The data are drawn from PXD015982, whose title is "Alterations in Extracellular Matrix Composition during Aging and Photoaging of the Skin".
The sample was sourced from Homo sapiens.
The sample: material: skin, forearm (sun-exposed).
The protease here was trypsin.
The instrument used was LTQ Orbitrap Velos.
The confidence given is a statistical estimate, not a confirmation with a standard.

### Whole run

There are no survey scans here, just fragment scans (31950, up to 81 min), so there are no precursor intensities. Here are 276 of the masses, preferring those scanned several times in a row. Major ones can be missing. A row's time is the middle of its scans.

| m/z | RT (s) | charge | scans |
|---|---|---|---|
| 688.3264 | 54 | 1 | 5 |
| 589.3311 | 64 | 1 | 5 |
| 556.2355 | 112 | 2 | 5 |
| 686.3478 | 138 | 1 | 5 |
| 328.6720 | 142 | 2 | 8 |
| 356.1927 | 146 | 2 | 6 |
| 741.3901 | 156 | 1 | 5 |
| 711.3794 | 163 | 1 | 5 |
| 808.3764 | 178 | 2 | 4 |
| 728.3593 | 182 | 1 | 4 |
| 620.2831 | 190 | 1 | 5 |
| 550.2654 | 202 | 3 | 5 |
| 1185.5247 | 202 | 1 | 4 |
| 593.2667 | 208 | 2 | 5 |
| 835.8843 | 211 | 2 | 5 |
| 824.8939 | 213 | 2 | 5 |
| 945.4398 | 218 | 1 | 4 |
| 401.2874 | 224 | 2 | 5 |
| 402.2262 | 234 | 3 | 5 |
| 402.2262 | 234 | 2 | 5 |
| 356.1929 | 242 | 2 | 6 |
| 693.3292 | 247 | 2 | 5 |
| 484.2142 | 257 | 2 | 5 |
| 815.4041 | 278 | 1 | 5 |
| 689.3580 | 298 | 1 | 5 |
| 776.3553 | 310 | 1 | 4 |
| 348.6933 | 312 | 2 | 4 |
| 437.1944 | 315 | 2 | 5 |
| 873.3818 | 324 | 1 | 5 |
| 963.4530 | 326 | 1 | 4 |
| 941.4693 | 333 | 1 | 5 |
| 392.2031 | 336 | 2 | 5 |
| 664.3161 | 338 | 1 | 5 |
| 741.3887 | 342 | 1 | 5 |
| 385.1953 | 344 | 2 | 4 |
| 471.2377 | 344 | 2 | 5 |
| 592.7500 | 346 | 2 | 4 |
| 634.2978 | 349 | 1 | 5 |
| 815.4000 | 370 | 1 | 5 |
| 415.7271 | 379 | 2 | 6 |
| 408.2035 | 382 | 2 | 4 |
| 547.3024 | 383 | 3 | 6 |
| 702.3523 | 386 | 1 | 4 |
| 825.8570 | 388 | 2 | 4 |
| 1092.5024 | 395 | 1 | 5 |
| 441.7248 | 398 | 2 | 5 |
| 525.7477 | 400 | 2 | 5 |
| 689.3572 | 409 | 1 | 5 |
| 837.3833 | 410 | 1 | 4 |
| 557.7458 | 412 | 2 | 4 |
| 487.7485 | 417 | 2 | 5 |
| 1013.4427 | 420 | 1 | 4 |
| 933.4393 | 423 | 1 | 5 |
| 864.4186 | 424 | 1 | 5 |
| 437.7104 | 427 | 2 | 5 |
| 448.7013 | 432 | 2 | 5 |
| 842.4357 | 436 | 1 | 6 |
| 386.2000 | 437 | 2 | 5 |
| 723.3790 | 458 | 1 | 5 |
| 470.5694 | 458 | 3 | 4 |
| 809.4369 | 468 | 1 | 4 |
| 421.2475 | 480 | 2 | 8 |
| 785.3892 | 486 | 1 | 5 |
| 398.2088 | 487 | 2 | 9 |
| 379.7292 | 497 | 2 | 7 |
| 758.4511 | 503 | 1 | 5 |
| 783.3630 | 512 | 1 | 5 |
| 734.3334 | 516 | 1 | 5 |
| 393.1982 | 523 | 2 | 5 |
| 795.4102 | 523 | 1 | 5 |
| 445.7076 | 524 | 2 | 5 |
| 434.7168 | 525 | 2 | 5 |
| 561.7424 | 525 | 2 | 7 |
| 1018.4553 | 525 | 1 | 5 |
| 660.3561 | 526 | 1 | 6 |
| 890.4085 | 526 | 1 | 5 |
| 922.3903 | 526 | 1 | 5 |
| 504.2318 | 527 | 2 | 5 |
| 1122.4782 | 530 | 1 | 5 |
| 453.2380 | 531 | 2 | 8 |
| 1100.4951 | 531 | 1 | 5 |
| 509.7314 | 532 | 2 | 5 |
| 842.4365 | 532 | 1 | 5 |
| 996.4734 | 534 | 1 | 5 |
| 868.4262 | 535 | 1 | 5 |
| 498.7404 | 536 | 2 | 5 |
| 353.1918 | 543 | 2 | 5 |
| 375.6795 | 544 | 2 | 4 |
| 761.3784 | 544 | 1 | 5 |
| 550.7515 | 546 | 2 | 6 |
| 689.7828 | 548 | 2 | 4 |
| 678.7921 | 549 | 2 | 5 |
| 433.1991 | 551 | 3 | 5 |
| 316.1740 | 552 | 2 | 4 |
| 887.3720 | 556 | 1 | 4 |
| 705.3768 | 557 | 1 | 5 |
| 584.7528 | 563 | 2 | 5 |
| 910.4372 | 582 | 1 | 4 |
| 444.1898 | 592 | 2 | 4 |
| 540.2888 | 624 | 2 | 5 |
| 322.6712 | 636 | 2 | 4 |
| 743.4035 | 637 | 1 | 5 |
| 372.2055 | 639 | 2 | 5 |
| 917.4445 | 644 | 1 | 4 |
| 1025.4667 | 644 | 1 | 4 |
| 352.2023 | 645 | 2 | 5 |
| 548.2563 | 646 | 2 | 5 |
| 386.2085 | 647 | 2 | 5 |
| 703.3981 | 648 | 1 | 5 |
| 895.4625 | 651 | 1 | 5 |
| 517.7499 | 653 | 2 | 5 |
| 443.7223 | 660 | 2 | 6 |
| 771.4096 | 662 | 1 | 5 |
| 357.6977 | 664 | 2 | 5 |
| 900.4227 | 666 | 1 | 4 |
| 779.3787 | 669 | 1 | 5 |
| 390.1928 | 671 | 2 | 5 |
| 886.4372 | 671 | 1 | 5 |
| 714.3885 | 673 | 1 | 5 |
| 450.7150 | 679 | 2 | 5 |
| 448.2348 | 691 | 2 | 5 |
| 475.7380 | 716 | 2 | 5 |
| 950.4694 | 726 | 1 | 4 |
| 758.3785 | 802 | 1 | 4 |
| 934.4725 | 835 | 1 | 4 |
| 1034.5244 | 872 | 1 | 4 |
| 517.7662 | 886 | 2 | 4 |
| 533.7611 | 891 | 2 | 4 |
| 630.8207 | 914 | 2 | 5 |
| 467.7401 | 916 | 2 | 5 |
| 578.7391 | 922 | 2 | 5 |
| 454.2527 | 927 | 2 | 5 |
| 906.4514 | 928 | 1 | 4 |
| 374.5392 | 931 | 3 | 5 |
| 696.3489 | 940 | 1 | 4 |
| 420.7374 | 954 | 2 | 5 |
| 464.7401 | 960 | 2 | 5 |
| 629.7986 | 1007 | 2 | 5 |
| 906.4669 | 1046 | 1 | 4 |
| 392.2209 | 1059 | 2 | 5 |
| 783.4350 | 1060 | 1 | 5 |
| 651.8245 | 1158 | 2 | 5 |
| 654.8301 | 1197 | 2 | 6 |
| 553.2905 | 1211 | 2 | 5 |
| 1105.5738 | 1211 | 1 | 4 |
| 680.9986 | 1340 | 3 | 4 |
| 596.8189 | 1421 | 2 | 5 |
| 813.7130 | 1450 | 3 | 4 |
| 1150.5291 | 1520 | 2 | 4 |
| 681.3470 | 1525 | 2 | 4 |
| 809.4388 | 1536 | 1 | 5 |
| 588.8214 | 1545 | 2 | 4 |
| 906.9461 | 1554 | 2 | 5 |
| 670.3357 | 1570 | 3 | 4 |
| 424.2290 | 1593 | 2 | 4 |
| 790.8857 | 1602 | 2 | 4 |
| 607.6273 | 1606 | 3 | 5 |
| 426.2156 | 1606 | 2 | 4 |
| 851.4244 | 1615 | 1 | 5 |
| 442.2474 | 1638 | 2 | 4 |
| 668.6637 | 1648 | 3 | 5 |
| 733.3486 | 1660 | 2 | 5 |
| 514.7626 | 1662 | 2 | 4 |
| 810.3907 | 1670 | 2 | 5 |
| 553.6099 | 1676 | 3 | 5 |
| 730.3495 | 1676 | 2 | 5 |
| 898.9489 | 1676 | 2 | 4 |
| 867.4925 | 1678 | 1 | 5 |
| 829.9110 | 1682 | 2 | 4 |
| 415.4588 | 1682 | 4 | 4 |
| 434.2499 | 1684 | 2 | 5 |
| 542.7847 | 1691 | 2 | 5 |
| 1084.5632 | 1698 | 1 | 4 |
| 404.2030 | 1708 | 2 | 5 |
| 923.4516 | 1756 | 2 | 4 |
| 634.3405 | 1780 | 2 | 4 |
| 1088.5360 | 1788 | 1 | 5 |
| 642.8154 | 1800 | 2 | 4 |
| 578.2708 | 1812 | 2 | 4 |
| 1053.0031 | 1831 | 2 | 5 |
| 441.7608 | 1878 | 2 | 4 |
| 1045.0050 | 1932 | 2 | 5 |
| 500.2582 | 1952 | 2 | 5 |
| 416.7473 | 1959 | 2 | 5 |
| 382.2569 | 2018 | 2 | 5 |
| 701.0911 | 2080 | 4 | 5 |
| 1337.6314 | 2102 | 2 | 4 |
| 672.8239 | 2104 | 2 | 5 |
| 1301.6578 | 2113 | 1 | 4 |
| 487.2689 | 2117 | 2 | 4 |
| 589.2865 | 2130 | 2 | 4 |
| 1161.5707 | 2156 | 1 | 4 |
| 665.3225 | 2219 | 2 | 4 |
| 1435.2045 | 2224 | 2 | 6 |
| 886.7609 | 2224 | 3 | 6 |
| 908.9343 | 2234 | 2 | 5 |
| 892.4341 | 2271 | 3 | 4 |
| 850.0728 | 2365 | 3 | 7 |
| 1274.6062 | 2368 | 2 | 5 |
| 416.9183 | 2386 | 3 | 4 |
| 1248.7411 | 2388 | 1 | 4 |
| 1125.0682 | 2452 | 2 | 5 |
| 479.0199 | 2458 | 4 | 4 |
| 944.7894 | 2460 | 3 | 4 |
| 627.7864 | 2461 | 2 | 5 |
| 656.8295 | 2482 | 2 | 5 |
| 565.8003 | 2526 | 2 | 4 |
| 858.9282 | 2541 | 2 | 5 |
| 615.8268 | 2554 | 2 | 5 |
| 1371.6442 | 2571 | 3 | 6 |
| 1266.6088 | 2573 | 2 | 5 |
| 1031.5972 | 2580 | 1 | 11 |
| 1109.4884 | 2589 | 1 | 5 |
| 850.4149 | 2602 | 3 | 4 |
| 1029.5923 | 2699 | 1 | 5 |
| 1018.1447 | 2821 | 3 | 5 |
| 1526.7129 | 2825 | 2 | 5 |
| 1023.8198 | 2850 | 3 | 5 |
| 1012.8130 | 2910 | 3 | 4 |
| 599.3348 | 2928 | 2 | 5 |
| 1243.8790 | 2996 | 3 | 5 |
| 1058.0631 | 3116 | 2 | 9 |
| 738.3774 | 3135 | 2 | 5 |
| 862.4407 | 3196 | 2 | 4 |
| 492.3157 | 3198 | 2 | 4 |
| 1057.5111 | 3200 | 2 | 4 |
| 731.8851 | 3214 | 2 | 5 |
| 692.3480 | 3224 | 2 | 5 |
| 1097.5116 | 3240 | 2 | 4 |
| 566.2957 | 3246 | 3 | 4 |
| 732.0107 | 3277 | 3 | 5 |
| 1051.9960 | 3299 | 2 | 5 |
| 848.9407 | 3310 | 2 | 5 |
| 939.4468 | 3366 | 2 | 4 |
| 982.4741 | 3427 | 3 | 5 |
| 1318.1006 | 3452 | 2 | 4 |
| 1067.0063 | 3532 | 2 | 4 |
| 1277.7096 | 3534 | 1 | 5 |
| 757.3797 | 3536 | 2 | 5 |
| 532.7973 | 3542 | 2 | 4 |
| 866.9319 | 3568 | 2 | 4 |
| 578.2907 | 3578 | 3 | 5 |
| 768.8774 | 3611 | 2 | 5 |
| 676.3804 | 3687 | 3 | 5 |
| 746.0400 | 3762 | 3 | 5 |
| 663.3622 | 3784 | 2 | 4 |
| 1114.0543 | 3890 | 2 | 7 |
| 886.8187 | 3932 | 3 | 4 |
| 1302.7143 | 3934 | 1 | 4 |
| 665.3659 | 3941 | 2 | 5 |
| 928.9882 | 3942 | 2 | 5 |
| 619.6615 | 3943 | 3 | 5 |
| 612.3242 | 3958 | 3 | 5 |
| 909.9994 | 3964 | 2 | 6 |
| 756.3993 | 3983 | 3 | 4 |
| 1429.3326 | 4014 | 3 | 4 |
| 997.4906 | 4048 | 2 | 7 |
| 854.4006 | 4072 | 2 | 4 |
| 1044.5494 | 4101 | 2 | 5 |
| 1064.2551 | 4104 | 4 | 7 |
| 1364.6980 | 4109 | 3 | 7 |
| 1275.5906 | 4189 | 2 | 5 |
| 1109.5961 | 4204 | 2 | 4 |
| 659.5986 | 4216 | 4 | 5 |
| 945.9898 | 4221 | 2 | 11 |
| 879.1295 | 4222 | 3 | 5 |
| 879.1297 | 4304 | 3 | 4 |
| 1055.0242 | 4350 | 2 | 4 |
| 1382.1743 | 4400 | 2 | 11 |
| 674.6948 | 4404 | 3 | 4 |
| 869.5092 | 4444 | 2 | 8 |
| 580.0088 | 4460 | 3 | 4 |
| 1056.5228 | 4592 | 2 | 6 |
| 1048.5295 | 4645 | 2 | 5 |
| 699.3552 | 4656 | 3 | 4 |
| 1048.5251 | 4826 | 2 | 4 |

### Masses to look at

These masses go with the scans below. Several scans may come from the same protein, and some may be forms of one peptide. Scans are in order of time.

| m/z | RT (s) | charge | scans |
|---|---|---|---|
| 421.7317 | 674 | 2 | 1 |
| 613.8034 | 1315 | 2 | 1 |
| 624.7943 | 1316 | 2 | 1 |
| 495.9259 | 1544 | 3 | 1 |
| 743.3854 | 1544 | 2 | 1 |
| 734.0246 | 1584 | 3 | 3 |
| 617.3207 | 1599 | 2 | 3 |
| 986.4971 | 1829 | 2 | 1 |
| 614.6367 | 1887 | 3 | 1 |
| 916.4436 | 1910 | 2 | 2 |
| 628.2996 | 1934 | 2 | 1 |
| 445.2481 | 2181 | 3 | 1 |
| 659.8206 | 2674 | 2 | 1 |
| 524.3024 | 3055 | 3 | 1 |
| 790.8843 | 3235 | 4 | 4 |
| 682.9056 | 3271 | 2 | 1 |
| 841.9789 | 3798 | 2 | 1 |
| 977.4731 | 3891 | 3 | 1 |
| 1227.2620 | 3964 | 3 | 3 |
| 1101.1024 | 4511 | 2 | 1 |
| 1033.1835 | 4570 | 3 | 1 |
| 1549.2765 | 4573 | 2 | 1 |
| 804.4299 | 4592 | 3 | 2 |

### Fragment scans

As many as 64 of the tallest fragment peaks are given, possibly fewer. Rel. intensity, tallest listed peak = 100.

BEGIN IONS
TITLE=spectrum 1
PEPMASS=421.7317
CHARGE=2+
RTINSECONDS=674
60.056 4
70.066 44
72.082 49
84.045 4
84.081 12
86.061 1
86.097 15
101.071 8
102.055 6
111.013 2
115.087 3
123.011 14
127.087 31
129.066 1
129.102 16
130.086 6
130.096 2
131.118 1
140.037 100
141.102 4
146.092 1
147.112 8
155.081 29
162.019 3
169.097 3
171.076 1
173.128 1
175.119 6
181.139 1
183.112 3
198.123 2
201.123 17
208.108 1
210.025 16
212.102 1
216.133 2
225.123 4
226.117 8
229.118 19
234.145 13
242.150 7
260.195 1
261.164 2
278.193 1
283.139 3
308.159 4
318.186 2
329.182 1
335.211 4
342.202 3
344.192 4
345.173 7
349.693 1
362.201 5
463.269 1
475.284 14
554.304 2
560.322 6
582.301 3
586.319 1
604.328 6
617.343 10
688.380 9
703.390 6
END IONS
Identified fragments:
| m/z | ion |
|---|---|
| 70.066 | immonium P |
| 84.045 | immonium Q-NH3 |
| 101.071 | immonium Q |
| 127.087 | a2 |
| 155.081 | b2 |
| 181.139 | y1 |
| 198.123 | a3 |
| 208.108 | b3-H2O |
| 226.117 | b3 |
| 261.164 | y2-NH3 |
| 278.193 | y2 |
| 283.139 | b4 |
| 318.186 | y3-NH3 |
| 335.211 | y3 |
| 463.269 | y4 |
| 560.322 | y5 |
| 617.343 | y6 |
| 688.380 | y7 |
ID: GPAGPQGPR(+6)
Confidence: 0.99
Source protein: Collagen alpha-1(I) chain (COL1A1, P02452)

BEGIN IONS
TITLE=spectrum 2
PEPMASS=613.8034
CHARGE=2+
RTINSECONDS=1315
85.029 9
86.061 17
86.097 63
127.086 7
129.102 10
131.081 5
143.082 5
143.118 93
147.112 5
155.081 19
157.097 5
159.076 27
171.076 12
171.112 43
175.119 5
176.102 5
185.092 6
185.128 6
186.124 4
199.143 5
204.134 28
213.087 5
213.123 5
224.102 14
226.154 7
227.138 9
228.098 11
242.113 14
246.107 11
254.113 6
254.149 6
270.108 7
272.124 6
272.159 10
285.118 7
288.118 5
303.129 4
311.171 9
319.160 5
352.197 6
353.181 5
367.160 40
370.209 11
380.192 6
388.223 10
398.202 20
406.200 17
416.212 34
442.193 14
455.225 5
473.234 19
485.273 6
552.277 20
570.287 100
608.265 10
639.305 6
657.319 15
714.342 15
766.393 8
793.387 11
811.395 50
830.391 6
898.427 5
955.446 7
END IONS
Identified fragments:
| m/z | ion |
|---|---|
| 86.097 | immonium L/I |
| 127.086 | int. PG-CO |
| 129.102 | y1-H2O |
| 131.081 | int. TG-CO |
| 143.118 | a2 |
| 147.112 | y1 |
| 155.081 | int. PG |
| 157.097 | int. SP-CO |
| 159.076 | int. TG |
| 171.112 | b2 |
| 185.092 | int. SP |
| 186.124 | y2-H2O |
| 204.134 | y2 |
| 213.087 | int. PD |
| 224.102 | int. GSP-H2O |
| 228.098 | int. TGS-H2O |
| 242.113 | int. GSP |
| 246.107 | int. TGS |
| 254.149 | b3-H2O |
| 270.108 | int. GPD |
| 272.159 | b3 |
| 311.171 | b4-H2O |
| 319.160 | y3 |
| 367.160 | int. PGPD |
| 398.202 | b5-H2O |
| 406.200 | y9++ |
| 416.212 | b5 |
| 455.225 | y5-H2O |
| 473.234 | y5 |
| 552.277 | b7-H2O |
| 570.287 | b7 |
| 639.305 | b8-H2O |
| 657.319 | b8 |
| 714.342 | y8 |
| 793.387 | b10-H2O |
| 811.395 | b10 |
| 898.427 | y10 |
| 955.446 | y11 |
ID: GLTGSPGSPGPDGK
Confidence: 0.99
Source protein: Collagen alpha-1(I) chain (COL1A1, P02452)

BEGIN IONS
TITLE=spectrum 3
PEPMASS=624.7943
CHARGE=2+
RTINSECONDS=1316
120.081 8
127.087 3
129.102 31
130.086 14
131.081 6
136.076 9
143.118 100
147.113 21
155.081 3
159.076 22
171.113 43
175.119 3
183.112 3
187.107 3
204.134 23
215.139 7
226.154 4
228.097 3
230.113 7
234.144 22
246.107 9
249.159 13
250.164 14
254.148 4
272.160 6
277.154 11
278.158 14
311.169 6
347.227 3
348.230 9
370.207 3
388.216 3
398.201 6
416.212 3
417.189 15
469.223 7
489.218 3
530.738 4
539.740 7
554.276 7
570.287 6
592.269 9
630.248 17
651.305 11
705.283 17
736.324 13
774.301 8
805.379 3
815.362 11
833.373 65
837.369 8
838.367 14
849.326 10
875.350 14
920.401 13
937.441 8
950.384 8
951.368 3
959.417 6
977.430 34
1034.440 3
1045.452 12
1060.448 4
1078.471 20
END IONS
Against scan 2, this peptide measures about 21.98 Da heavier. Shared peaks include scan 2's b2, b3, b5, b7, y1 and y2. Moved by the same mass, divided by the ion's charge: that scan's y8 to 736.324, y9++ to 417.189, y10 to 920.401, y11 to 977.430.
Identified fragments:
| m/z | ion |
|---|---|
| 127.087 | int. PG-CO |
| 129.102 | y1-H2O |
| 130.086 | y1-NH3 |
| 131.081 | int. TG-CO |
| 143.118 | a2 |
| 147.113 | y1 |
| 155.081 | int. PG |
| 159.076 | int. TG |
| 171.113 | b2 |
| 187.107 | y2-NH3 |
| 204.134 | y2 |
| 215.139 | int. LT |
| 228.097 | int. TGS-H2O |
| 246.107 | int. TGS |
| 254.148 | b3-H2O |
| 272.160 | b3 |
| 311.169 | b4-H2O |
| 388.216 | a5 |
| 398.201 | b5-H2O |
| 416.212 | b5 |
| 417.189 | y9++ |
| 489.218 | y11++ |
| 530.738 | y12-H2O++ |
| 539.740 | y12++ |
| 570.287 | b7 |
| 592.269 | y6 |
| 736.324 | y8 |
| 815.362 | y9-H2O |
| 833.373 | y9 |
| 920.401 | y10 |
| 959.417 | y11-H2O |
| 977.430 | y11 |
| 1045.452 | b12 |
| 1078.471 | y12 |
ID: GLTGSPGSPGPDGK plus a sodium ion in place of a proton (+21.982 Da), site not determined
Confidence: 0.90
Source protein: Collagen alpha-1(I) chain (COL1A1, P02452)

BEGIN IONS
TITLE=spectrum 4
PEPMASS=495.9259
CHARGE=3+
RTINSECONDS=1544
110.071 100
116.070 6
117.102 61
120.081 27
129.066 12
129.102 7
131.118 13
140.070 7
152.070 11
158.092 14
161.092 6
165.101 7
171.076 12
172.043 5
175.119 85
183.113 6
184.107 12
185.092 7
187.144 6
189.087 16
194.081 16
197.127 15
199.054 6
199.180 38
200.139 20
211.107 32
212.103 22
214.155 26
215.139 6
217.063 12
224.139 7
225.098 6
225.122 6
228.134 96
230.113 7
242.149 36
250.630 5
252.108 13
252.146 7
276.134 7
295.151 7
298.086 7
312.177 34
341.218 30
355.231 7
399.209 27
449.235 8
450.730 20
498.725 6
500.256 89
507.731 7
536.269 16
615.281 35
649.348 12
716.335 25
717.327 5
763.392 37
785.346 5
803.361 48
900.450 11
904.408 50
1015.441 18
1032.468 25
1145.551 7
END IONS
Identified fragments:
| m/z | ion |
|---|---|
| 110.071 | immonium H |
| 158.092 | y1-NH3 |
| 161.092 | int. TS-CO |
| 171.076 | int. TS-H2O |
| 175.119 | y1 |
| 189.087 | int. TS |
| 200.139 | a2 |
| 211.107 | b2-NH3 |
| 212.103 | int. QT-H2O |
| 214.155 | int. QI-CO |
| 225.098 | int. SH |
| 228.134 | b2 |
| 230.113 | int. QT |
| 242.149 | int. QI |
| 250.630 | y4++ |
| 295.151 | y2-NH3 |
| 312.177 | y2 |
| 341.218 | b3 |
| 355.231 | int. QII |
| 399.209 | y3 |
| 500.256 | y4 |
| 507.731 | y9-H2O++ |
| 615.281 | y5 |
| 716.335 | y6 |
| 785.346 | y7-H2O |
| 803.361 | y7 |
| 904.408 | y8 |
| 1015.441 | y9-NH3 |
| 1032.468 | y9 |
| 1145.551 | y10 |
ID: VQIIQTSTN(deam)TSHR
Confidence: 0.99
Source protein: Keratin, type II cytoskeletal 1b (KRT77, Q7Z794) (or a close relative)

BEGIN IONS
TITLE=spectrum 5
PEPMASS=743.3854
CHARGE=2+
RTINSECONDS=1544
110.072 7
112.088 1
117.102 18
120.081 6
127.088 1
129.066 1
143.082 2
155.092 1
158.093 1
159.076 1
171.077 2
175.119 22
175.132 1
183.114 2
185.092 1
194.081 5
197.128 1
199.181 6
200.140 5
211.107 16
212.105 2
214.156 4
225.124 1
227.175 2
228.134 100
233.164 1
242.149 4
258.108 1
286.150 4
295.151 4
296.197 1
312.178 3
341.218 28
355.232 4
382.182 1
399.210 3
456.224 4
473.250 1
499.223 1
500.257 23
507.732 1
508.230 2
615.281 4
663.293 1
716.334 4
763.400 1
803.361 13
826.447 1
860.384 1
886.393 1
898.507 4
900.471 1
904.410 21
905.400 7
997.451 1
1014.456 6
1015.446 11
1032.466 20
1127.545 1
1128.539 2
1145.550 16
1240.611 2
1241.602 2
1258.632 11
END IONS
The same neutral mass as scan 4, in a different charge state and at about the same time. Shared peaks include that scan's y3, y4, y5, y6, y7, y8, y9 and y10.
Identified fragments:
| m/z | ion |
|---|---|
| 110.072 | immonium H |
| 112.088 | immonium R-NH3 |
| 158.093 | y1-NH3 |
| 175.119 | y1 |
| 199.181 | int. II-CO |
| 200.140 | a2 |
| 211.107 | b2-NH3 |
| 214.156 | int. QI-CO |
| 227.175 | int. II |
| 228.134 | b2 |
| 242.149 | int. QI |
| 295.151 | y2-NH3 |
| 312.178 | y2 |
| 341.218 | b3 |
| 355.232 | int. QII |
| 382.182 | y3-NH3 |
| 399.210 | y3 |
| 500.257 | y4 |
| 507.732 | y9-H2O++ |
| 508.230 | y9-NH3++ |
| 615.281 | y5 |
| 716.334 | y6 |
| 803.361 | y7 |
| 886.393 | y8-H2O |
| 904.410 | y8 |
| 1014.456 | y9-H2O |
| 1015.446 | y9-NH3 |
| 1032.466 | y9 |
| 1127.545 | y10-H2O |
| 1128.539 | y10-NH3 |
| 1145.550 | y10 |
| 1240.611 | y11-H2O |
| 1241.602 | y11-NH3 |
| 1258.632 | y11 |
ID: VQIIQTSTN(deam)TSHR
Confidence: 0.99
Source protein: Keratin, type II cytoskeletal 1b (KRT77, Q7Z794) (or a close relative)

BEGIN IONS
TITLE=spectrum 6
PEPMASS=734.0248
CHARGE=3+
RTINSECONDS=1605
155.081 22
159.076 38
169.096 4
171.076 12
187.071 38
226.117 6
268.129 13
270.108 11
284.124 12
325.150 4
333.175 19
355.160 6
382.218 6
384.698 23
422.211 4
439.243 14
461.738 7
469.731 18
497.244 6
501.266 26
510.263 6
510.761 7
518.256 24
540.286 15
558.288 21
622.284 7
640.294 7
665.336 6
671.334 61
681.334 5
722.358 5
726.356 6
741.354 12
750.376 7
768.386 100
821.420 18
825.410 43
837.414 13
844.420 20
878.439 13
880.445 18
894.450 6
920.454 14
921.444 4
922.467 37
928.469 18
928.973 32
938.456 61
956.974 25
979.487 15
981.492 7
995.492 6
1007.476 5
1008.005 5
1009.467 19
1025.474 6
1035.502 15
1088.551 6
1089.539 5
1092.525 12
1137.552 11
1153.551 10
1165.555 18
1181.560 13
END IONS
Identified fragments:
| m/z | ion |
|---|---|
| 155.081 | int. GP |
| 159.076 | a2 |
| 169.096 | int. PA |
| 171.076 | int. P(ox)G |
| 187.071 | b2 |
| 226.117 | int. GPA |
| 268.129 | int. GPP(ox) |
| 270.108 | b3-H2O |
| 284.124 | int. PGE |
| 325.150 | int. GPP(ox)G |
| 333.175 | y3 |
| 355.160 | b8-NH3++ |
| 382.218 | int. PAGR |
| 384.698 | y8++ |
| 469.731 | y10++ |
| 501.266 | y5 |
| 518.256 | y11++ |
| 558.288 | y6 |
| 671.334 | y7 |
| 726.356 | b8 |
| 750.376 | y8-H2O |
| 768.386 | y8 |
| 825.410 | y9 |
| 844.420 | y18++ |
| 920.454 | y10-H2O |
| 928.469 | y20++ |
| 928.973 | y20++ isotope |
| 938.456 | y10 |
| 956.974 | y21++ |
| 1009.467 | b11 |
| 1035.502 | y11 |
| 1092.525 | y12 |
| 1165.555 | b13 |
ID: GETGPAGRPGEVGPP(ox)GPP(ox)GPAGEK
Confidence: 0.75
Source protein: Collagen alpha-1(I) chain (COL1A1, P02452), if the peptide is right

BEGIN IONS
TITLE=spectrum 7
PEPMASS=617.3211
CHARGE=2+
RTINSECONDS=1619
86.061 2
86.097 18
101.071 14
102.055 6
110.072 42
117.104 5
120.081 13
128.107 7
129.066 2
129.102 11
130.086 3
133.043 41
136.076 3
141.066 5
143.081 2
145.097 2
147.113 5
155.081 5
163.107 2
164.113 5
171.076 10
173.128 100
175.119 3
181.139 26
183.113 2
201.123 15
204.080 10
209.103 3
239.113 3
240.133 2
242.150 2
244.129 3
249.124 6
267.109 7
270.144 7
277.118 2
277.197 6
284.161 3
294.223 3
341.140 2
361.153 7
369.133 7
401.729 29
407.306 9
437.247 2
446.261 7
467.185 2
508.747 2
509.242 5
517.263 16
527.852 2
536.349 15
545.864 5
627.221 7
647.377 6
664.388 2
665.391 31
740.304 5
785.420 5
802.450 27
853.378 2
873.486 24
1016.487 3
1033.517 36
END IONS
Identified fragments:
| m/z | ion |
|---|---|
| 86.097 | immonium L/I |
| 102.055 | immonium E |
| 110.072 | immonium H |
| 133.043 | immonium C(cam) |
| 164.113 | y1-NH3 |
| 173.128 | a2 |
| 181.139 | y1 |
| 183.113 | b2-H2O |
| 201.123 | b2 |
| 209.103 | int. AH |
| 239.113 | int. HE-CO |
| 267.109 | int. HE |
| 277.197 | y2-NH3 |
| 294.223 | y2 |
| 361.153 | b3 |
| 369.133 | int. C(cam)AH |
| 401.729 | y6++ |
| 407.306 | y3 |
| 437.247 | y7++ |
| 467.185 | int. AHEE |
| 508.747 | y8-NH3++ |
| 517.263 | y8++ |
| 536.349 | y4 |
| 647.377 | y5-H2O |
| 665.391 | y5 |
| 785.420 | y6-NH3 |
| 802.450 | y6 |
| 873.486 | y7 |
| 1016.487 | y8-NH3 |
| 1033.517 | y8 |
ID: TVC(cam)AHEELLR(+6)
Confidence: 0.99
Source protein: Microfibrillar-associated protein 2 (MFAP2, P55001)

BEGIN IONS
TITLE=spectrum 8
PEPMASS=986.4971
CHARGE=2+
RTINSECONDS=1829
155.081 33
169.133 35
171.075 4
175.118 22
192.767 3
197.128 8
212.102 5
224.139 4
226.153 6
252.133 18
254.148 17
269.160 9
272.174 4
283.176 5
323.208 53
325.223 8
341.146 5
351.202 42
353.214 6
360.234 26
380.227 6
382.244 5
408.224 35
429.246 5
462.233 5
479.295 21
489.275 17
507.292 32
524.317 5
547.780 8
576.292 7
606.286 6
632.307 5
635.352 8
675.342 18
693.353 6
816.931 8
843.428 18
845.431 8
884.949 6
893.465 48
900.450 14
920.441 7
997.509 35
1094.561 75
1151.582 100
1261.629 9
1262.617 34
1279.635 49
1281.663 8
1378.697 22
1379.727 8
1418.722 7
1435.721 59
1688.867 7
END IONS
Identified fragments:
| m/z | ion |
|---|---|
| 155.081 | int. PG |
| 169.133 | int. PV-CO |
| 175.118 | y1 |
| 197.128 | int. PV |
| 252.133 | int. PGP |
| 254.148 | int. GPV |
| 341.146 | b4 |
| 351.202 | int. PGPV |
| 360.234 | y3 |
| 408.224 | int. PGPVG |
| 489.275 | y4 |
| 507.292 | int. PGPVGV |
| 547.780 | y11++ |
| 576.292 | y12++ |
| 675.342 | y6 |
| 693.353 | b8 |
| 843.428 | y8 |
| 884.949 | y19-NH3++ |
| 893.465 | y19++ |
| 900.450 | y9 |
| 997.509 | y10 |
| 1094.561 | y11 |
| 1151.582 | y12 |
| 1261.629 | y13-H2O |
| 1262.617 | y13-NH3 |
| 1279.635 | y13 |
| 1378.697 | y14 |
| 1435.721 | y15 |
| 1688.867 | y18 |
ID: GEPGPVGVQGPPGPAGEEGKR
Confidence: 0.99
Source protein: Collagen alpha-1(I) chain (COL1A1, P02452)

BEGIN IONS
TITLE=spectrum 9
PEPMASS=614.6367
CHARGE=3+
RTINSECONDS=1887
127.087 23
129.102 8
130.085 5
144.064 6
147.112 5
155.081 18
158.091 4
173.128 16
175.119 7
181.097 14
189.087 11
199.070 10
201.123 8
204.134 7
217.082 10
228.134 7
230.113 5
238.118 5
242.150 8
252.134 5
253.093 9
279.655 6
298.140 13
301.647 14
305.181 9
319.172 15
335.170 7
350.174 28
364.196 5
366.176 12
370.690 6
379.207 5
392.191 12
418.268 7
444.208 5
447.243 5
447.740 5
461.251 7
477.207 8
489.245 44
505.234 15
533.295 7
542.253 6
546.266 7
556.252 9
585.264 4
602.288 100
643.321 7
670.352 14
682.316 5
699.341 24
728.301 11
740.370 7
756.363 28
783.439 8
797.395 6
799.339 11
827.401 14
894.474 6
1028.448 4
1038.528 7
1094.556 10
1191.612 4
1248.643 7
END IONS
Identified fragments: no ion series assigned
ID: no peptide assigned

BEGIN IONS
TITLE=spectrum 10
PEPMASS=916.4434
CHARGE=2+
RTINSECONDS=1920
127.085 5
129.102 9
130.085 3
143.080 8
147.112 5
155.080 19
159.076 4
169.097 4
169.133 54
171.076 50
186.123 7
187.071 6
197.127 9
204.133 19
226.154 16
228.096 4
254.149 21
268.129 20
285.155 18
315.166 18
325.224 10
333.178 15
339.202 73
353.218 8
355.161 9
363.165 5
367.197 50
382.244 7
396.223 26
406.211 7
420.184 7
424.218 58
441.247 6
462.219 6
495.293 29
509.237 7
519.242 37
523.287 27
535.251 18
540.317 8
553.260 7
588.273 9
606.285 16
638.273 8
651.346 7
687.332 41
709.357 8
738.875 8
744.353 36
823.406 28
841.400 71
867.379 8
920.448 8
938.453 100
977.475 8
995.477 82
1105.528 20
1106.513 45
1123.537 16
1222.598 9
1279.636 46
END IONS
Identified fragments:
| m/z | ion |
|---|---|
| 127.085 | int. GP-CO |
| 129.102 | y1-H2O |
| 130.085 | y1-NH3 |
| 143.080 | int. P(ox)G-CO |
| 147.112 | y1 |
| 155.080 | int. GP |
| 159.076 | a2 |
| 169.097 | int. PA |
| 169.133 | int. PV-CO |
| 171.076 | int. P(ox)G |
| 186.123 | y2-H2O |
| 187.071 | b2 |
| 197.127 | int. PV |
| 204.133 | y2 |
| 254.149 | int. GPV |
| 268.129 | int. P(ox)GP |
| 285.155 | int. GVQ |
| 315.166 | y3-H2O |
| 333.178 | y3 |
| 353.218 | int. PVGV |
| 355.161 | int. PAGE |
| 367.197 | int. P(ox)GPV |
| 424.218 | int. P(ox)GPVG |
| 462.219 | y4 |
| 509.237 | int. PGPAGE |
| 519.242 | y5 |
| 523.287 | int. P(ox)GPVGV |
| 535.251 | b6-H2O |
| 553.260 | b6 |
| 687.332 | y7 |
| 709.357 | b8 |
| 744.353 | y8 |
| 823.406 | y18++ |
| 841.400 | y9 |
| 920.448 | y10-H2O |
| 938.453 | y10 |
| 977.475 | y11-H2O |
| 995.477 | y11 |
| 1105.528 | y12-H2O |
| 1106.513 | y12-NH3 |
| 1123.537 | y12 |
| 1222.598 | y13 |
| 1279.636 | y14 |
ID: GEP(ox)GPVGVQGPPGPAGEEGK
Confidence: 0.65
Source protein: Collagen alpha-1(I) chain (COL1A1, P02452), if the peptide is right

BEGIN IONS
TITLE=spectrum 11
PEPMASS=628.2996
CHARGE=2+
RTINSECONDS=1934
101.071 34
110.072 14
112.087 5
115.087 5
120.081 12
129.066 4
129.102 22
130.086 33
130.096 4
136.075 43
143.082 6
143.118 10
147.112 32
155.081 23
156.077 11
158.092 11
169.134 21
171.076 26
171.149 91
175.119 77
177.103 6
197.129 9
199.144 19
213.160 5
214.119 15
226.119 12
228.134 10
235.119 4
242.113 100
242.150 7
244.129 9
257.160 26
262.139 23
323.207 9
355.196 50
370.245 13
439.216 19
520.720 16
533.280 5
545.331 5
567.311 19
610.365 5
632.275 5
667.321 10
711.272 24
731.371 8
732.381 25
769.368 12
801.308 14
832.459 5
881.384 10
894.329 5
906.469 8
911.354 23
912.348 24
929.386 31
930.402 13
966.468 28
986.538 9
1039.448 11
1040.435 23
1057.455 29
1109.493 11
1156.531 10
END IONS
Identified fragments:
| m/z | ion |
|---|---|
| 101.071 | immonium Q |
| 129.102 | y1-H2O |
| 130.086 | y1-NH3 |
| 147.112 | y1 |
| 171.149 | a2 |
| 199.144 | b2 |
| 244.129 | y2-H2O |
| 262.139 | y2 |
| 520.720 | y9-NH3++ |
| 545.331 | y5 |
| 711.272 | b6 |
| 769.368 | y7 |
| 881.384 | b8 |
| 1039.448 | y9-H2O |
| 1040.435 | y9-NH3 |
| 1057.455 | y9 |
| 1109.493 | b10 |
| 1156.531 | y10 |
ID: VVQC(cam)SDLGLDK, carrying a sodium ion in place of a proton (+21.982 Da) at an undetermined site
Confidence: 0.90
Source protein: Decorin (DCN, P07585)

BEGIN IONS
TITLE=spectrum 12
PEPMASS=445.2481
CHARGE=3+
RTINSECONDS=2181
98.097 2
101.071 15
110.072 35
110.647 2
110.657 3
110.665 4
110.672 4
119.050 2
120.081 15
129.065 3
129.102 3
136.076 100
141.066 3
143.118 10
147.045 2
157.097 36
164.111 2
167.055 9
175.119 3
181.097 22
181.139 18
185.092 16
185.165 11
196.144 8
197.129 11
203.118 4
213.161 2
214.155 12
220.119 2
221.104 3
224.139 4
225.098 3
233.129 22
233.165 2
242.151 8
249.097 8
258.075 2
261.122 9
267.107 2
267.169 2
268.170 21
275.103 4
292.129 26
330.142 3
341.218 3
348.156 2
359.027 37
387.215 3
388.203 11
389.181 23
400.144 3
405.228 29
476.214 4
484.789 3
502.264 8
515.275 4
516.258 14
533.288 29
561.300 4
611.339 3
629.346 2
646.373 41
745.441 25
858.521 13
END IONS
Identified fragments:
| m/z | ion |
|---|---|
| 101.071 | immonium Q |
| 110.072 | immonium H |
| 136.076 | immonium Y |
| 157.097 | a2 |
| 164.111 | y1-NH3 |
| 181.139 | y1 |
| 185.092 | b2 |
| 185.165 | int. LV-CO |
| 203.118 | y3++ |
| 213.161 | int. LV |
| 214.155 | int. QL-CO |
| 225.098 | int. HS |
| 233.129 | int. PY-CO |
| 242.151 | int. QL |
| 261.122 | int. PY |
| 268.170 | y2 |
| 292.129 | int. YQ |
| 330.142 | b3-H2O |
| 341.218 | int. QLV |
| 348.156 | b3 |
| 387.215 | y3-H2O |
| 388.203 | y3-NH3 |
| 389.181 | int. PYQ |
| 405.228 | y3 |
| 476.214 | b4 |
| 484.789 | y8-H2O++ |
| 502.264 | int. PYQL |
| 515.275 | y4-H2O |
| 516.258 | y4-NH3 |
| 533.288 | y4 |
| 629.346 | y5-NH3 |
| 646.373 | y5 |
| 745.441 | y6 |
| 858.521 | y7 |
ID: SPYQLVLQHSR(+6)
Confidence: 0.99
Source protein: Transforming growth factor-beta-induced protein ig-h3 (TGFBI, Q15582)

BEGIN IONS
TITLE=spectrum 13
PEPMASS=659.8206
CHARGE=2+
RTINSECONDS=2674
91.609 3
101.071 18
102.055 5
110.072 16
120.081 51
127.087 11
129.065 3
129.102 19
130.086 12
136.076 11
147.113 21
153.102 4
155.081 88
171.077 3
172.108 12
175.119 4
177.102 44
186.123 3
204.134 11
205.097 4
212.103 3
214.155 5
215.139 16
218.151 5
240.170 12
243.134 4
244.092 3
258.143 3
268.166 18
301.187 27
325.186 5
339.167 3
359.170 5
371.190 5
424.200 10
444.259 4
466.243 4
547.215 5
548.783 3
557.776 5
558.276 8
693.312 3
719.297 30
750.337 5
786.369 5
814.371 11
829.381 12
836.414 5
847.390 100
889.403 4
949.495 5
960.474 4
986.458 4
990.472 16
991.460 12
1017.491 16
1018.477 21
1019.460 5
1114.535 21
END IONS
Identified fragments:
| m/z | ion |
|---|---|
| 120.081 | immonium F |
| 127.087 | int. PG-CO |
| 129.102 | y1-H2O |
| 130.086 | y1-NH3 |
| 147.113 | y1 |
| 155.081 | int. PG |
| 177.102 | a2 |
| 186.123 | y2-H2O |
| 204.134 | y2 |
| 205.097 | b2 |
| 268.166 | int. PGL |
| 301.187 | y3 |
| 325.186 | int. GLPG |
| 339.167 | int. PGPS |
| 359.170 | b4 |
| 424.200 | y9++ |
| 547.215 | int. PGPSGE(na) |
| 557.776 | y12++ |
| 693.312 | y7 |
| 750.337 | y8 |
| 829.381 | y9-H2O |
| 847.390 | y9 |
| 960.474 | y10 |
| 1017.491 | y11 |
| 1114.535 | y12 |
ID: GFPGLPGPSGEPGK and a sodium ion in place of a proton (+21.982 Da), position not fixed by the fragments
Confidence: 0.90
Source protein: Collagen alpha-1(I) chain (COL1A1, P02452) (or a close relative)

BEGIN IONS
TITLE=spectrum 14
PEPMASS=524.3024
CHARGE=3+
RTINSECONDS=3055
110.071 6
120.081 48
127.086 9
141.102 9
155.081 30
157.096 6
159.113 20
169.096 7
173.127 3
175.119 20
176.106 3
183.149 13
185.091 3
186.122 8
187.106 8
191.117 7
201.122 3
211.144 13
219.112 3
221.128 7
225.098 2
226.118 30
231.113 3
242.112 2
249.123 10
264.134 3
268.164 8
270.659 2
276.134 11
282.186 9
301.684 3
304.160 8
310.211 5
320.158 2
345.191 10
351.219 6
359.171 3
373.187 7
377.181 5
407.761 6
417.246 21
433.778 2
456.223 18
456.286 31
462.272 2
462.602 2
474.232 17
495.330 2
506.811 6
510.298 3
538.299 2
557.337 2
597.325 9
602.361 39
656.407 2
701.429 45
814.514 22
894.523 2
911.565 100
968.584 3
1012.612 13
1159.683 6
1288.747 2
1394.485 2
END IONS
Identified fragments:
| m/z | ion |
|---|---|
| 120.081 | immonium F |
| 127.086 | int. PG-CO |
| 155.081 | int. PG |
| 157.096 | int. SP-CO |
| 159.113 | a2 |
| 169.096 | b2-H2O |
| 175.119 | y1 |
| 183.149 | int. PL-CO |
| 185.091 | int. SP |
| 187.106 | b2 |
| 191.117 | int. AF-CO |
| 211.144 | int. PL |
| 219.112 | int. AF |
| 221.128 | int. FT-CO |
| 226.118 | int. PGA |
| 231.113 | int. FT-H2O |
| 242.112 | int. SPG |
| 249.123 | int. FT |
| 276.134 | int. GAF |
| 301.684 | y4++ |
| 304.160 | y2 |
| 310.211 | int. PLV |
| 320.158 | int. AFT |
| 351.219 | y5++ |
| 373.187 | int. PGAF |
| 377.181 | int. GAFT |
| 407.761 | y6++ |
| 417.246 | y3 |
| 456.286 | y7++ |
| 462.272 | y12+++ |
| 462.602 | y12+++ isotope |
| 474.232 | int. PGAFT |
| 495.330 | int. PLVK(cam) |
| 506.811 | y8++ |
| 602.361 | y4 |
| 701.429 | y5 |
| 814.514 | y6 |
| 911.565 | y7 |
| 1012.612 | y8 |
| 1159.683 | y9 |
ID: VSPGAFTPLVK(cam)LER
Confidence: 0.90
Source protein: Decorin (DCN, P07585)

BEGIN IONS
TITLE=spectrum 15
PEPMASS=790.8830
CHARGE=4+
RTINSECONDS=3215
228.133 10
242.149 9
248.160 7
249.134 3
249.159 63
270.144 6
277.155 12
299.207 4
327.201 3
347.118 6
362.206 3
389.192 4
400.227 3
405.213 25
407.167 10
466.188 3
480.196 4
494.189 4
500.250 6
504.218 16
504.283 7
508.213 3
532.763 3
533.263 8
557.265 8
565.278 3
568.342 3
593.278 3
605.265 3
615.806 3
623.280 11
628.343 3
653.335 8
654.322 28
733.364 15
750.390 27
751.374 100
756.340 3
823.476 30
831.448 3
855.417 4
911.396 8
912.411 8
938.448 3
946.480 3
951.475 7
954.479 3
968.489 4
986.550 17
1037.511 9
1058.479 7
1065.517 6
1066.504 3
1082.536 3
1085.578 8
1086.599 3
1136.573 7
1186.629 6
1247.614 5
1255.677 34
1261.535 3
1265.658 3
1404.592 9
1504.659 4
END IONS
Identified fragments:
| m/z | ion |
|---|---|
| 228.133 | int. QV |
| 242.149 | int. IQ |
| 248.160 | y2 |
| 249.159 | a2 |
| 277.155 | b2 |
| 327.201 | int. QVV |
| 347.118 | int. GSSD |
| 362.206 | int. VVY |
| 389.192 | int. PPGH |
| 405.213 | b3 |
| 407.167 | int. PGHN(deam) |
| 480.196 | int. HNNN |
| 500.250 | y4 |
| 504.218 | int. PPGHN(deam) |
| 504.283 | b4 |
| 508.213 | int. PGHN(deam)T |
| 557.265 | y5 |
| 605.265 | int. PPGHN(deam)T |
| 654.322 | y6 |
| 733.364 | y7-H2O |
| 751.374 | y7 |
| 911.396 | y8 |
| 1058.479 | y9 |
| 1404.592 | y13 |
ID: YIQVVYLHNNNISVVGSSDFC(cam)PPGHN(deam)TK
Confidence: 0.80
Source protein: Decorin (DCN, P07585), if the peptide is right

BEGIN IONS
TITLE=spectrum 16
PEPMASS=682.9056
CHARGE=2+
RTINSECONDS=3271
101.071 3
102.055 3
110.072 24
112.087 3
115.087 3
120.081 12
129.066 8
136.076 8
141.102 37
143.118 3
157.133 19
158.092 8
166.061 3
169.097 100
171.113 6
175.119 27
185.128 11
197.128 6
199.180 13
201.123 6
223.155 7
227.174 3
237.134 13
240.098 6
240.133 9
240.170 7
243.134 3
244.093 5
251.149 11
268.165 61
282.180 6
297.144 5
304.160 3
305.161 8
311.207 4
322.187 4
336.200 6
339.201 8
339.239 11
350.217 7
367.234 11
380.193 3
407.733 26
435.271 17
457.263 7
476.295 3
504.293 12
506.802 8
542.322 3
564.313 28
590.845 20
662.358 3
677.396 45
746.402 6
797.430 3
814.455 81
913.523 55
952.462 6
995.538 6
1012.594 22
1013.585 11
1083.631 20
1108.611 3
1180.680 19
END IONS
Identified fragments:
| m/z | ion |
|---|---|
| 102.055 | immonium E |
| 110.072 | immonium H |
| 112.087 | immonium R-NH3 |
| 120.081 | immonium F |
| 141.102 | int. AP-CO |
| 143.118 | int. AV-CO |
| 157.133 | a2 |
| 158.092 | y1-NH3 |
| 169.097 | int. AP |
| 171.113 | int. AV |
| 175.119 | y1 |
| 185.128 | b2 |
| 223.155 | int. HI-CO |
| 237.134 | int. VH |
| 240.133 | int. APA |
| 243.134 | int. IE |
| 251.149 | int. HI |
| 268.165 | int. PAV |
| 282.180 | b3 |
| 305.161 | y2-NH3 |
| 322.187 | y2 |
| 336.200 | int. VVH |
| 339.201 | int. APAV |
| 350.217 | int. VHI |
| 367.234 | int. PAVV |
| 380.193 | int. HIE |
| 407.733 | y6++ |
| 435.271 | y3 |
| 457.263 | y7++ |
| 504.293 | int. PAVVH |
| 506.802 | y8++ |
| 542.322 | y9++ |
| 564.313 | y4 |
| 590.845 | y10++ |
| 677.396 | y5 |
| 797.430 | y6-NH3 |
| 814.455 | y6 |
| 913.523 | y7 |
| 1012.594 | y8 |
| 1083.631 | y9 |
| 1180.680 | y10 |
ID: IAPAVVHIELFR
Confidence: 0.99
Source protein: Serine protease HTRA1 (HTRA1, Q92743)

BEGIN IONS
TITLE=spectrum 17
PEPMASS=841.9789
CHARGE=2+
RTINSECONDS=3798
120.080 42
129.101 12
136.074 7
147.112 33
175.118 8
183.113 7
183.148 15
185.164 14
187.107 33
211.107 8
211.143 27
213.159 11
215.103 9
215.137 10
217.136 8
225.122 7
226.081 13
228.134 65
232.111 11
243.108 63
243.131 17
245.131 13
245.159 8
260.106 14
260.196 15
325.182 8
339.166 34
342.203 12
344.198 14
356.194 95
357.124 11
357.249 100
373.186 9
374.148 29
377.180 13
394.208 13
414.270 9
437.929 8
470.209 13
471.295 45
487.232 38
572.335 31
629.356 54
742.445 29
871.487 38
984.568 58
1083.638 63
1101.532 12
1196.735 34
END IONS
Identified fragments:
| m/z | ion |
|---|---|
| 129.101 | y1-H2O |
| 147.112 | y1 |
| 183.148 | int. PL-CO |
| 185.164 | int. IV-CO |
| 211.107 | b2-NH3 |
| 211.143 | int. PL |
| 213.159 | int. IV |
| 215.137 | int. IE-CO |
| 217.136 | int. MI-CO |
| 225.122 | int. IE-H2O |
| 228.134 | b2 |
| 232.111 | int. QM-CO |
| 243.108 | int. NQ |
| 243.131 | int. IE |
| 245.131 | int. MI |
| 260.106 | int. QM |
| 260.196 | y2 |
| 339.166 | b3-NH3 |
| 342.203 | int. VIE |
| 344.198 | int. MIV |
| 356.194 | b3 |
| 357.249 | y3 |
| 374.148 | int. NQM |
| 470.209 | b4-NH3 |
| 471.295 | y4 |
| 487.232 | b4 |
| 572.335 | y5 |
| 629.356 | y6 |
| 742.445 | y7 |
| 871.487 | y8 |
| 984.568 | y9 |
| 1083.638 | y10 |
| 1196.735 | y11 |
ID: LNQMIVIELGTNPLK
Confidence: 0.99
Source protein: Decorin (DCN, P07585)

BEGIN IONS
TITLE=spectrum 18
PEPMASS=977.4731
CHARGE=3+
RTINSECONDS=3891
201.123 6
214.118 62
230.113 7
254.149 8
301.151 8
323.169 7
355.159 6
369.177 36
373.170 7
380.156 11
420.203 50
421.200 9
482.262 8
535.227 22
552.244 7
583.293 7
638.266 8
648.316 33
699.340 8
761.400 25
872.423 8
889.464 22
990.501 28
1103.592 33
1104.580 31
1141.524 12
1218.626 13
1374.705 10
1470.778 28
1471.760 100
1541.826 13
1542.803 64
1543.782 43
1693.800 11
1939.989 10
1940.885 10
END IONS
Identified fragments: no ion series assigned
ID: no confident match

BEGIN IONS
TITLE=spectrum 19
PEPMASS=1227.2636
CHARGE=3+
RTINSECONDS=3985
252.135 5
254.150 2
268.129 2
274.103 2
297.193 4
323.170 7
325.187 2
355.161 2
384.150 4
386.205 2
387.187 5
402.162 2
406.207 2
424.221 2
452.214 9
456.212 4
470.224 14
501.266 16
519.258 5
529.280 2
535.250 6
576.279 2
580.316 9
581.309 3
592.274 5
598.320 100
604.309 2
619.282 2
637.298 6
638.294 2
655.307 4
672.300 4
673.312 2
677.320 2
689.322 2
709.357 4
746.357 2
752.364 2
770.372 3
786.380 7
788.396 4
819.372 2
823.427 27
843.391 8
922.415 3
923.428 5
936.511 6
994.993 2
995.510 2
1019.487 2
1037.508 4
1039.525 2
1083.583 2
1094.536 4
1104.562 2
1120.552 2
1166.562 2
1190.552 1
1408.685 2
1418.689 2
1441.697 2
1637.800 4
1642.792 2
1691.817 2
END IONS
Identified fragments:
| m/z | ion |
|---|---|
| 252.135 | int. GPP |
| 254.150 | int. GPV |
| 268.129 | int. GPP(ox) |
| 274.103 | b3 |
| 323.170 | int. PQP |
| 325.187 | int. AGPV |
| 355.161 | int. PQE |
| 384.150 | b5-H2O |
| 386.205 | y3-H2O |
| 387.187 | y3-NH3 |
| 402.162 | b5 |
| 406.207 | int. PGPPG |
| 452.214 | int. PPQE |
| 501.266 | y4 |
| 519.258 | int. PP(ox)GPPG |
| 535.250 | int. PP(ox)GPP(ox)G |
| 580.316 | y5-H2O |
| 598.320 | y5 |
| 637.298 | b8-H2O |
| 655.307 | b8 |
| 709.357 | y6-NH3 |
| 752.364 | b9 |
| 823.427 | y7 |
| 922.415 | b11 |
| 936.511 | y8 |
| 994.993 | y18++ |
| 1019.487 | b12 |
| 1083.583 | y9 |
| 1120.552 | y21++ |
| 1691.817 | b20 |
ID: TGDAGPVGPP(ox)GPP(ox)GPPGPPGPPSAGFDFSFLPQPPQEK
Confidence: 0.15
Other possibilities: TGDAGPVGPP(ox)GPPGPP(ox)GPPGPPSAGFDFSFLPQPPQEK [0.15]
Source protein: Collagen alpha-1(I) chain (COL1A1, P02452), if the peptide is right

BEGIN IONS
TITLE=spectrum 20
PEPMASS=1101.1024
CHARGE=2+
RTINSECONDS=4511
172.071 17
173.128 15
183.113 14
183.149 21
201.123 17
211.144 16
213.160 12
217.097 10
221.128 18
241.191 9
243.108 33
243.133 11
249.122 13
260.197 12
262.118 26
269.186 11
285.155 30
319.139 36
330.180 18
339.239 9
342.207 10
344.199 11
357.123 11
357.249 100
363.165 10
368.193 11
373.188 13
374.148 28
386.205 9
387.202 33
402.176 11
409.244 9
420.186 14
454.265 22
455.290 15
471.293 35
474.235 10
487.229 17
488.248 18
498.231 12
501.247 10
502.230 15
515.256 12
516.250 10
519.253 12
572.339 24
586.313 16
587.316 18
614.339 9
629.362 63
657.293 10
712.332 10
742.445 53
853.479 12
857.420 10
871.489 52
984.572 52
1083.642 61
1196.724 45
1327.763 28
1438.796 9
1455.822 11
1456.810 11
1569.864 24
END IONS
Against scan 17, this peptide measures about 518.25 Da heavier. Recurring here: scan 17's y4, y5, y6, y7, y8, y9, y10 and y11.
Identified fragments:
| m/z | ion |
|---|---|
| 172.071 | int. NG |
| 173.128 | a2 |
| 183.113 | b2-H2O |
| 183.149 | int. PL-CO |
| 201.123 | b2 |
| 211.144 | int. PL |
| 213.160 | int. IV |
| 221.128 | int. TF-CO |
| 243.108 | int. NQ |
| 243.133 | int. IE |
| 249.122 | int. TF |
| 260.197 | y2 |
| 262.118 | int. FN |
| 285.155 | int. NGL |
| 319.139 | int. FNG |
| 330.180 | b3-H2O |
| 339.239 | y3-H2O |
| 344.199 | int. MIV |
| 357.249 | y3 |
| 363.165 | int. TFN |
| 373.188 | int. QMI |
| 374.148 | int. NQM |
| 386.205 | int. LGTN |
| 420.186 | int. TFNG |
| 454.265 | y4-NH3 |
| 471.293 | y4 |
| 501.247 | b5-H2O |
| 502.230 | b5-NH3 |
| 519.253 | b5 |
| 572.339 | y5 |
| 629.362 | y6 |
| 742.445 | y7 |
| 853.479 | y8-H2O |
| 857.420 | b8-NH3 |
| 871.489 | y8 |
| 984.572 | y9 |
| 1083.642 | y10 |
| 1196.724 | y11 |
| 1327.763 | y12 |
| 1438.796 | y13-NH3 |
| 1455.822 | y13 |
| 1569.864 | y14 |
ID: VTFNGLNQMIVIELGTNPLK
Confidence: 0.99
Source protein: Decorin (DCN, P07585)

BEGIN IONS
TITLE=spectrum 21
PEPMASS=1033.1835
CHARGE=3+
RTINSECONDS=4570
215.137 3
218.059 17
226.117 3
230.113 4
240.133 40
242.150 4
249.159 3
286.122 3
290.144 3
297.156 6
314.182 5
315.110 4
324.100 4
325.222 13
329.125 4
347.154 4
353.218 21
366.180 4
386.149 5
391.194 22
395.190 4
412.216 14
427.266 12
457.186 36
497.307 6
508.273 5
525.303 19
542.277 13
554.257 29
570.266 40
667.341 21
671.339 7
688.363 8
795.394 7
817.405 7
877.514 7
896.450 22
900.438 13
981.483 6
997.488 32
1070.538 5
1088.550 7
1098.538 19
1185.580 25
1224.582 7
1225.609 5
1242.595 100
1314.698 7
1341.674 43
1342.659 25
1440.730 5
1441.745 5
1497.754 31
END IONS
Identified fragments:
| m/z | ion |
|---|---|
| 215.137 | int. TL |
| 218.059 | b2 |
| 230.113 | int. TQ |
| 240.133 | int. PAA |
| 242.150 | int. QL |
| 290.144 | y2 |
| 315.110 | b3 |
| 347.154 | int. GSTT |
| 353.218 | int. PAAL |
| 386.149 | b4 |
| 391.194 | y3 |
| 412.216 | int. PLSN |
| 457.186 | b5 |
| 525.303 | int. PLSNL |
| 542.277 | a6 |
| 554.257 | y4 |
| 570.266 | b6 |
| 667.341 | y5 |
| 671.339 | y12++ |
| 688.363 | int. PLSNLY |
| 795.394 | y6 |
| 896.450 | y7 |
| 981.483 | b10 |
| 997.488 | y8 |
| 1098.538 | y9 |
| 1185.580 | y10 |
| 1224.582 | y11-H2O |
| 1242.595 | y11 |
| 1341.674 | y12 |
| 1440.730 | y13 |
| 1441.745 | y13 isotope |
| 1497.754 | y14 |
ID: GC(cam)PAALPLSNLYETLGVVGSTTTQLYTDR
Confidence: 0.99
Source protein: Transforming growth factor-beta-induced protein ig-h3 (TGFBI, Q15582)

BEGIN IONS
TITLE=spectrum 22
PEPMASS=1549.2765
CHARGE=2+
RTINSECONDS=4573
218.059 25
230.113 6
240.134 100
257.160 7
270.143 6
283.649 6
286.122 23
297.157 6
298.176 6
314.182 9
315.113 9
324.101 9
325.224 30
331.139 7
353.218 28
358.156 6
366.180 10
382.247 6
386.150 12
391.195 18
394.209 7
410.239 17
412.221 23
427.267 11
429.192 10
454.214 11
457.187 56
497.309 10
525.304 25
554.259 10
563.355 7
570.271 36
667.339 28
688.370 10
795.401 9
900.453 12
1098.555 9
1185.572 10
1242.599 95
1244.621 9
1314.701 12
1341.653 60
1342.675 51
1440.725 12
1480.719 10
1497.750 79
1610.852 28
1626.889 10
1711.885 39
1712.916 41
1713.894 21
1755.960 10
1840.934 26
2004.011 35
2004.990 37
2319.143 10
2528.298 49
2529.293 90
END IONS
Same neutral mass as scan 21, at another charge and at about the same time. Shared peaks include scan 21's y5, y6, y9, y10, y11, y12, y13 and y14.
Identified fragments:
| m/z | ion |
|---|---|
| 218.059 | b2 |
| 230.113 | int. TQ |
| 240.134 | int. PAA |
| 298.176 | int. PLS |
| 315.113 | b3 |
| 353.218 | int. PAAL |
| 358.156 | a4 |
| 386.150 | b4 |
| 391.195 | y3 |
| 412.221 | int. PLSN |
| 429.192 | a5 |
| 457.187 | b5 |
| 525.304 | int. PLSNL |
| 554.259 | y4 |
| 563.355 | int. PAALPL |
| 570.271 | b6 |
| 667.339 | y5 |
| 688.370 | int. PLSNLY |
| 795.401 | y6 |
| 1098.555 | y9 |
| 1185.572 | y10 |
| 1242.599 | y11 |
| 1341.653 | y12 |
| 1440.725 | y13 |
| 1480.719 | y14-NH3 |
| 1497.750 | y14 |
| 1610.852 | y15 |
| 1711.885 | y16 |
| 1840.934 | y17 |
| 2004.011 | y18 |
| 2528.298 | y23 |
| 2529.293 | y23 isotope |
ID: GC(cam)PAALPLSNLYETLGVVGSTTTQLYTDR
Confidence: 0.99
Source protein: Transforming growth factor-beta-induced protein ig-h3 (TGFBI, Q15582)

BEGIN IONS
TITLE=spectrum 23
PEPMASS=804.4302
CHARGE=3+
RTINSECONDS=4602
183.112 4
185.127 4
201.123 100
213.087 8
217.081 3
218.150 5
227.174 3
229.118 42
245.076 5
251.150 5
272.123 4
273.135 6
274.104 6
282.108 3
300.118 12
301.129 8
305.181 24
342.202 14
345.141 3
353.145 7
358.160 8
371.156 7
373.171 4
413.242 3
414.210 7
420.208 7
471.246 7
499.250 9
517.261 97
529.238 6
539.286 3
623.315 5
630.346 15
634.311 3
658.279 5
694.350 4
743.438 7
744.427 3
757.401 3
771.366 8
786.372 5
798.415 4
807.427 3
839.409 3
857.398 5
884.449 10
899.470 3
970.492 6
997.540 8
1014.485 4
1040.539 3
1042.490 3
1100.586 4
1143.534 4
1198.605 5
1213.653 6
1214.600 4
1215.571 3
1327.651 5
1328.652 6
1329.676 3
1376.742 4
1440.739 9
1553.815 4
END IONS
Identified fragments:
| m/z | ion |
|---|---|
| 185.127 | int. LA |
| 201.123 | a2 |
| 213.087 | int. PD |
| 217.081 | int. TN(deam) |
| 218.150 | y2 |
| 227.174 | int. IL |
| 229.118 | b2 |
| 245.076 | int. DE |
| 251.150 | int. IH |
| 272.123 | int. N(deam)GV |
| 273.135 | int. HY-CO |
| 274.104 | int. TN(deam)G |
| 282.108 | int. PDS-H2O |
| 300.118 | int. PDS |
| 301.129 | int. HY |
| 305.181 | y3 |
| 342.202 | b3 |
| 345.141 | int. ATN(deam)G |
| 358.160 | int. IDE |
| 371.156 | int. PDSA |
| 373.171 | int. TN(deam)GV |
| 413.242 | b4 |
| 414.210 | int. IHY |
| 420.208 | y4 |
| 471.246 | int. IDEL |
| 499.250 | y5-H2O |
| 517.261 | y5 |
| 529.238 | int. HYID |
| 630.346 | y6 |
| 743.438 | y7 |
| 757.401 | y13++ |
| 798.415 | precursor-H2O+++ |
| 1100.586 | y10 |
| 1198.605 | b11 |
| 1213.653 | y11 |
| 1376.742 | y12 |
ID: DILATN(deam)GVIHYIDELLIPDSAK
Confidence: 0.90
Source protein: Transforming growth factor-beta-induced protein ig-h3 (TGFBI, Q15582)

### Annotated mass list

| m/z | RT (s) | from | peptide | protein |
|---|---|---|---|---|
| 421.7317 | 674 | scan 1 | GPAGPQGPR(+6) | COL1A1 |
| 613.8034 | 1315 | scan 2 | GLTGSPGSPGPDGK | COL1A1 |
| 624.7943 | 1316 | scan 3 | GLTGSPGSPGPDGK + a sodium ion in place of a proton (+21.982 Da) (site open) | COL1A1 |
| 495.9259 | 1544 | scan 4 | VQIIQTSTN(deam)TSHR | KRT77 (or a close relative) |
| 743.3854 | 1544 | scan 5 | VQIIQTSTN(deam)TSHR | KRT77 (or a close relative) |
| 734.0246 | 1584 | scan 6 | GETGPAGRPGEVGPP(ox)GPP(ox)GPAGEK (uncertain) | COL1A1, if the peptide is right |
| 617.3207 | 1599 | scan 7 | TVC(cam)AHEELLR(+6) | MFAP2 |
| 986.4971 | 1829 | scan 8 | GEPGPVGVQGPPGPAGEEGKR | COL1A1 |
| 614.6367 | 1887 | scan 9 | no label | - |
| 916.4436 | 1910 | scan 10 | GEP(ox)GPVGVQGPPGPAGEEGK (uncertain) | COL1A1, if the peptide is right |
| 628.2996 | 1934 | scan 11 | VVQC(cam)SDLGLDK with a sodium ion in place of a proton (+21.982 Da) (unlocalised) | DCN |
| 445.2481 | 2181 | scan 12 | SPYQLVLQHSR(+6) | TGFBI |
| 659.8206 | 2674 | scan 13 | GFPGLPGPSGEPGK with a sodium ion in place of a proton (+21.982 Da); the site is not settled | COL1A1 (or a close relative) |
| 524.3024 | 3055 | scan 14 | VSPGAFTPLVK(cam)LER | DCN |
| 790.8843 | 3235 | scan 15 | YIQVVYLHNNNISVVGSSDFC(cam)PPGHN(deam)TK (uncertain) | DCN, if the peptide is right |
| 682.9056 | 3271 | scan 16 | IAPAVVHIELFR | HTRA1 |
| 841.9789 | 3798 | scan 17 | LNQMIVIELGTNPLK | DCN |
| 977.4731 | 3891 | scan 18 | no label | - |
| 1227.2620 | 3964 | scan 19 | TGDAGPVGPP(ox)GPP(ox)GPPGPPGPPSAGFDFSFLPQPPQEK (only a guess) | COL1A1, if the peptide is right |
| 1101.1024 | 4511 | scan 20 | VTFNGLNQMIVIELGTNPLK | DCN |
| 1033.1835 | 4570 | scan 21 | GC(cam)PAALPLSNLYETLGVVGSTTTQLYTDR | TGFBI |
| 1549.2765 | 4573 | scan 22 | GC(cam)PAALPLSNLYETLGVVGSTTTQLYTDR | TGFBI |
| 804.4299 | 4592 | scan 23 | DILATN(deam)GVIHYIDELLIPDSAK | TGFBI |

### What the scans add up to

- Scans 1, 2, 3, 8 and 13: 4 peptides of Collagen alpha-1(I) chain (COL1A1, P02452). These scans cover residues 449-469, 539-552, 971-984 and 1085-1093 of its 1464 residues. 1 of the peptides could also come from a close relative. Scans 6, 10 and 19 may belong here too.
- Scans 11, 14, 17 and 20: 4 peptides of Decorin (DCN, P07585). These scans cover residues 64-74, 120-133 and 168-187 of its 359 residues. Scan 15 may belong here too.
- Scans 12, 21, 22 and 23: 3 peptides of Transforming growth factor-beta-induced protein ig-h3 (TGFBI, Q15582). These scans cover residues 28-38, 96-124 and 356-377 of its 683 residues.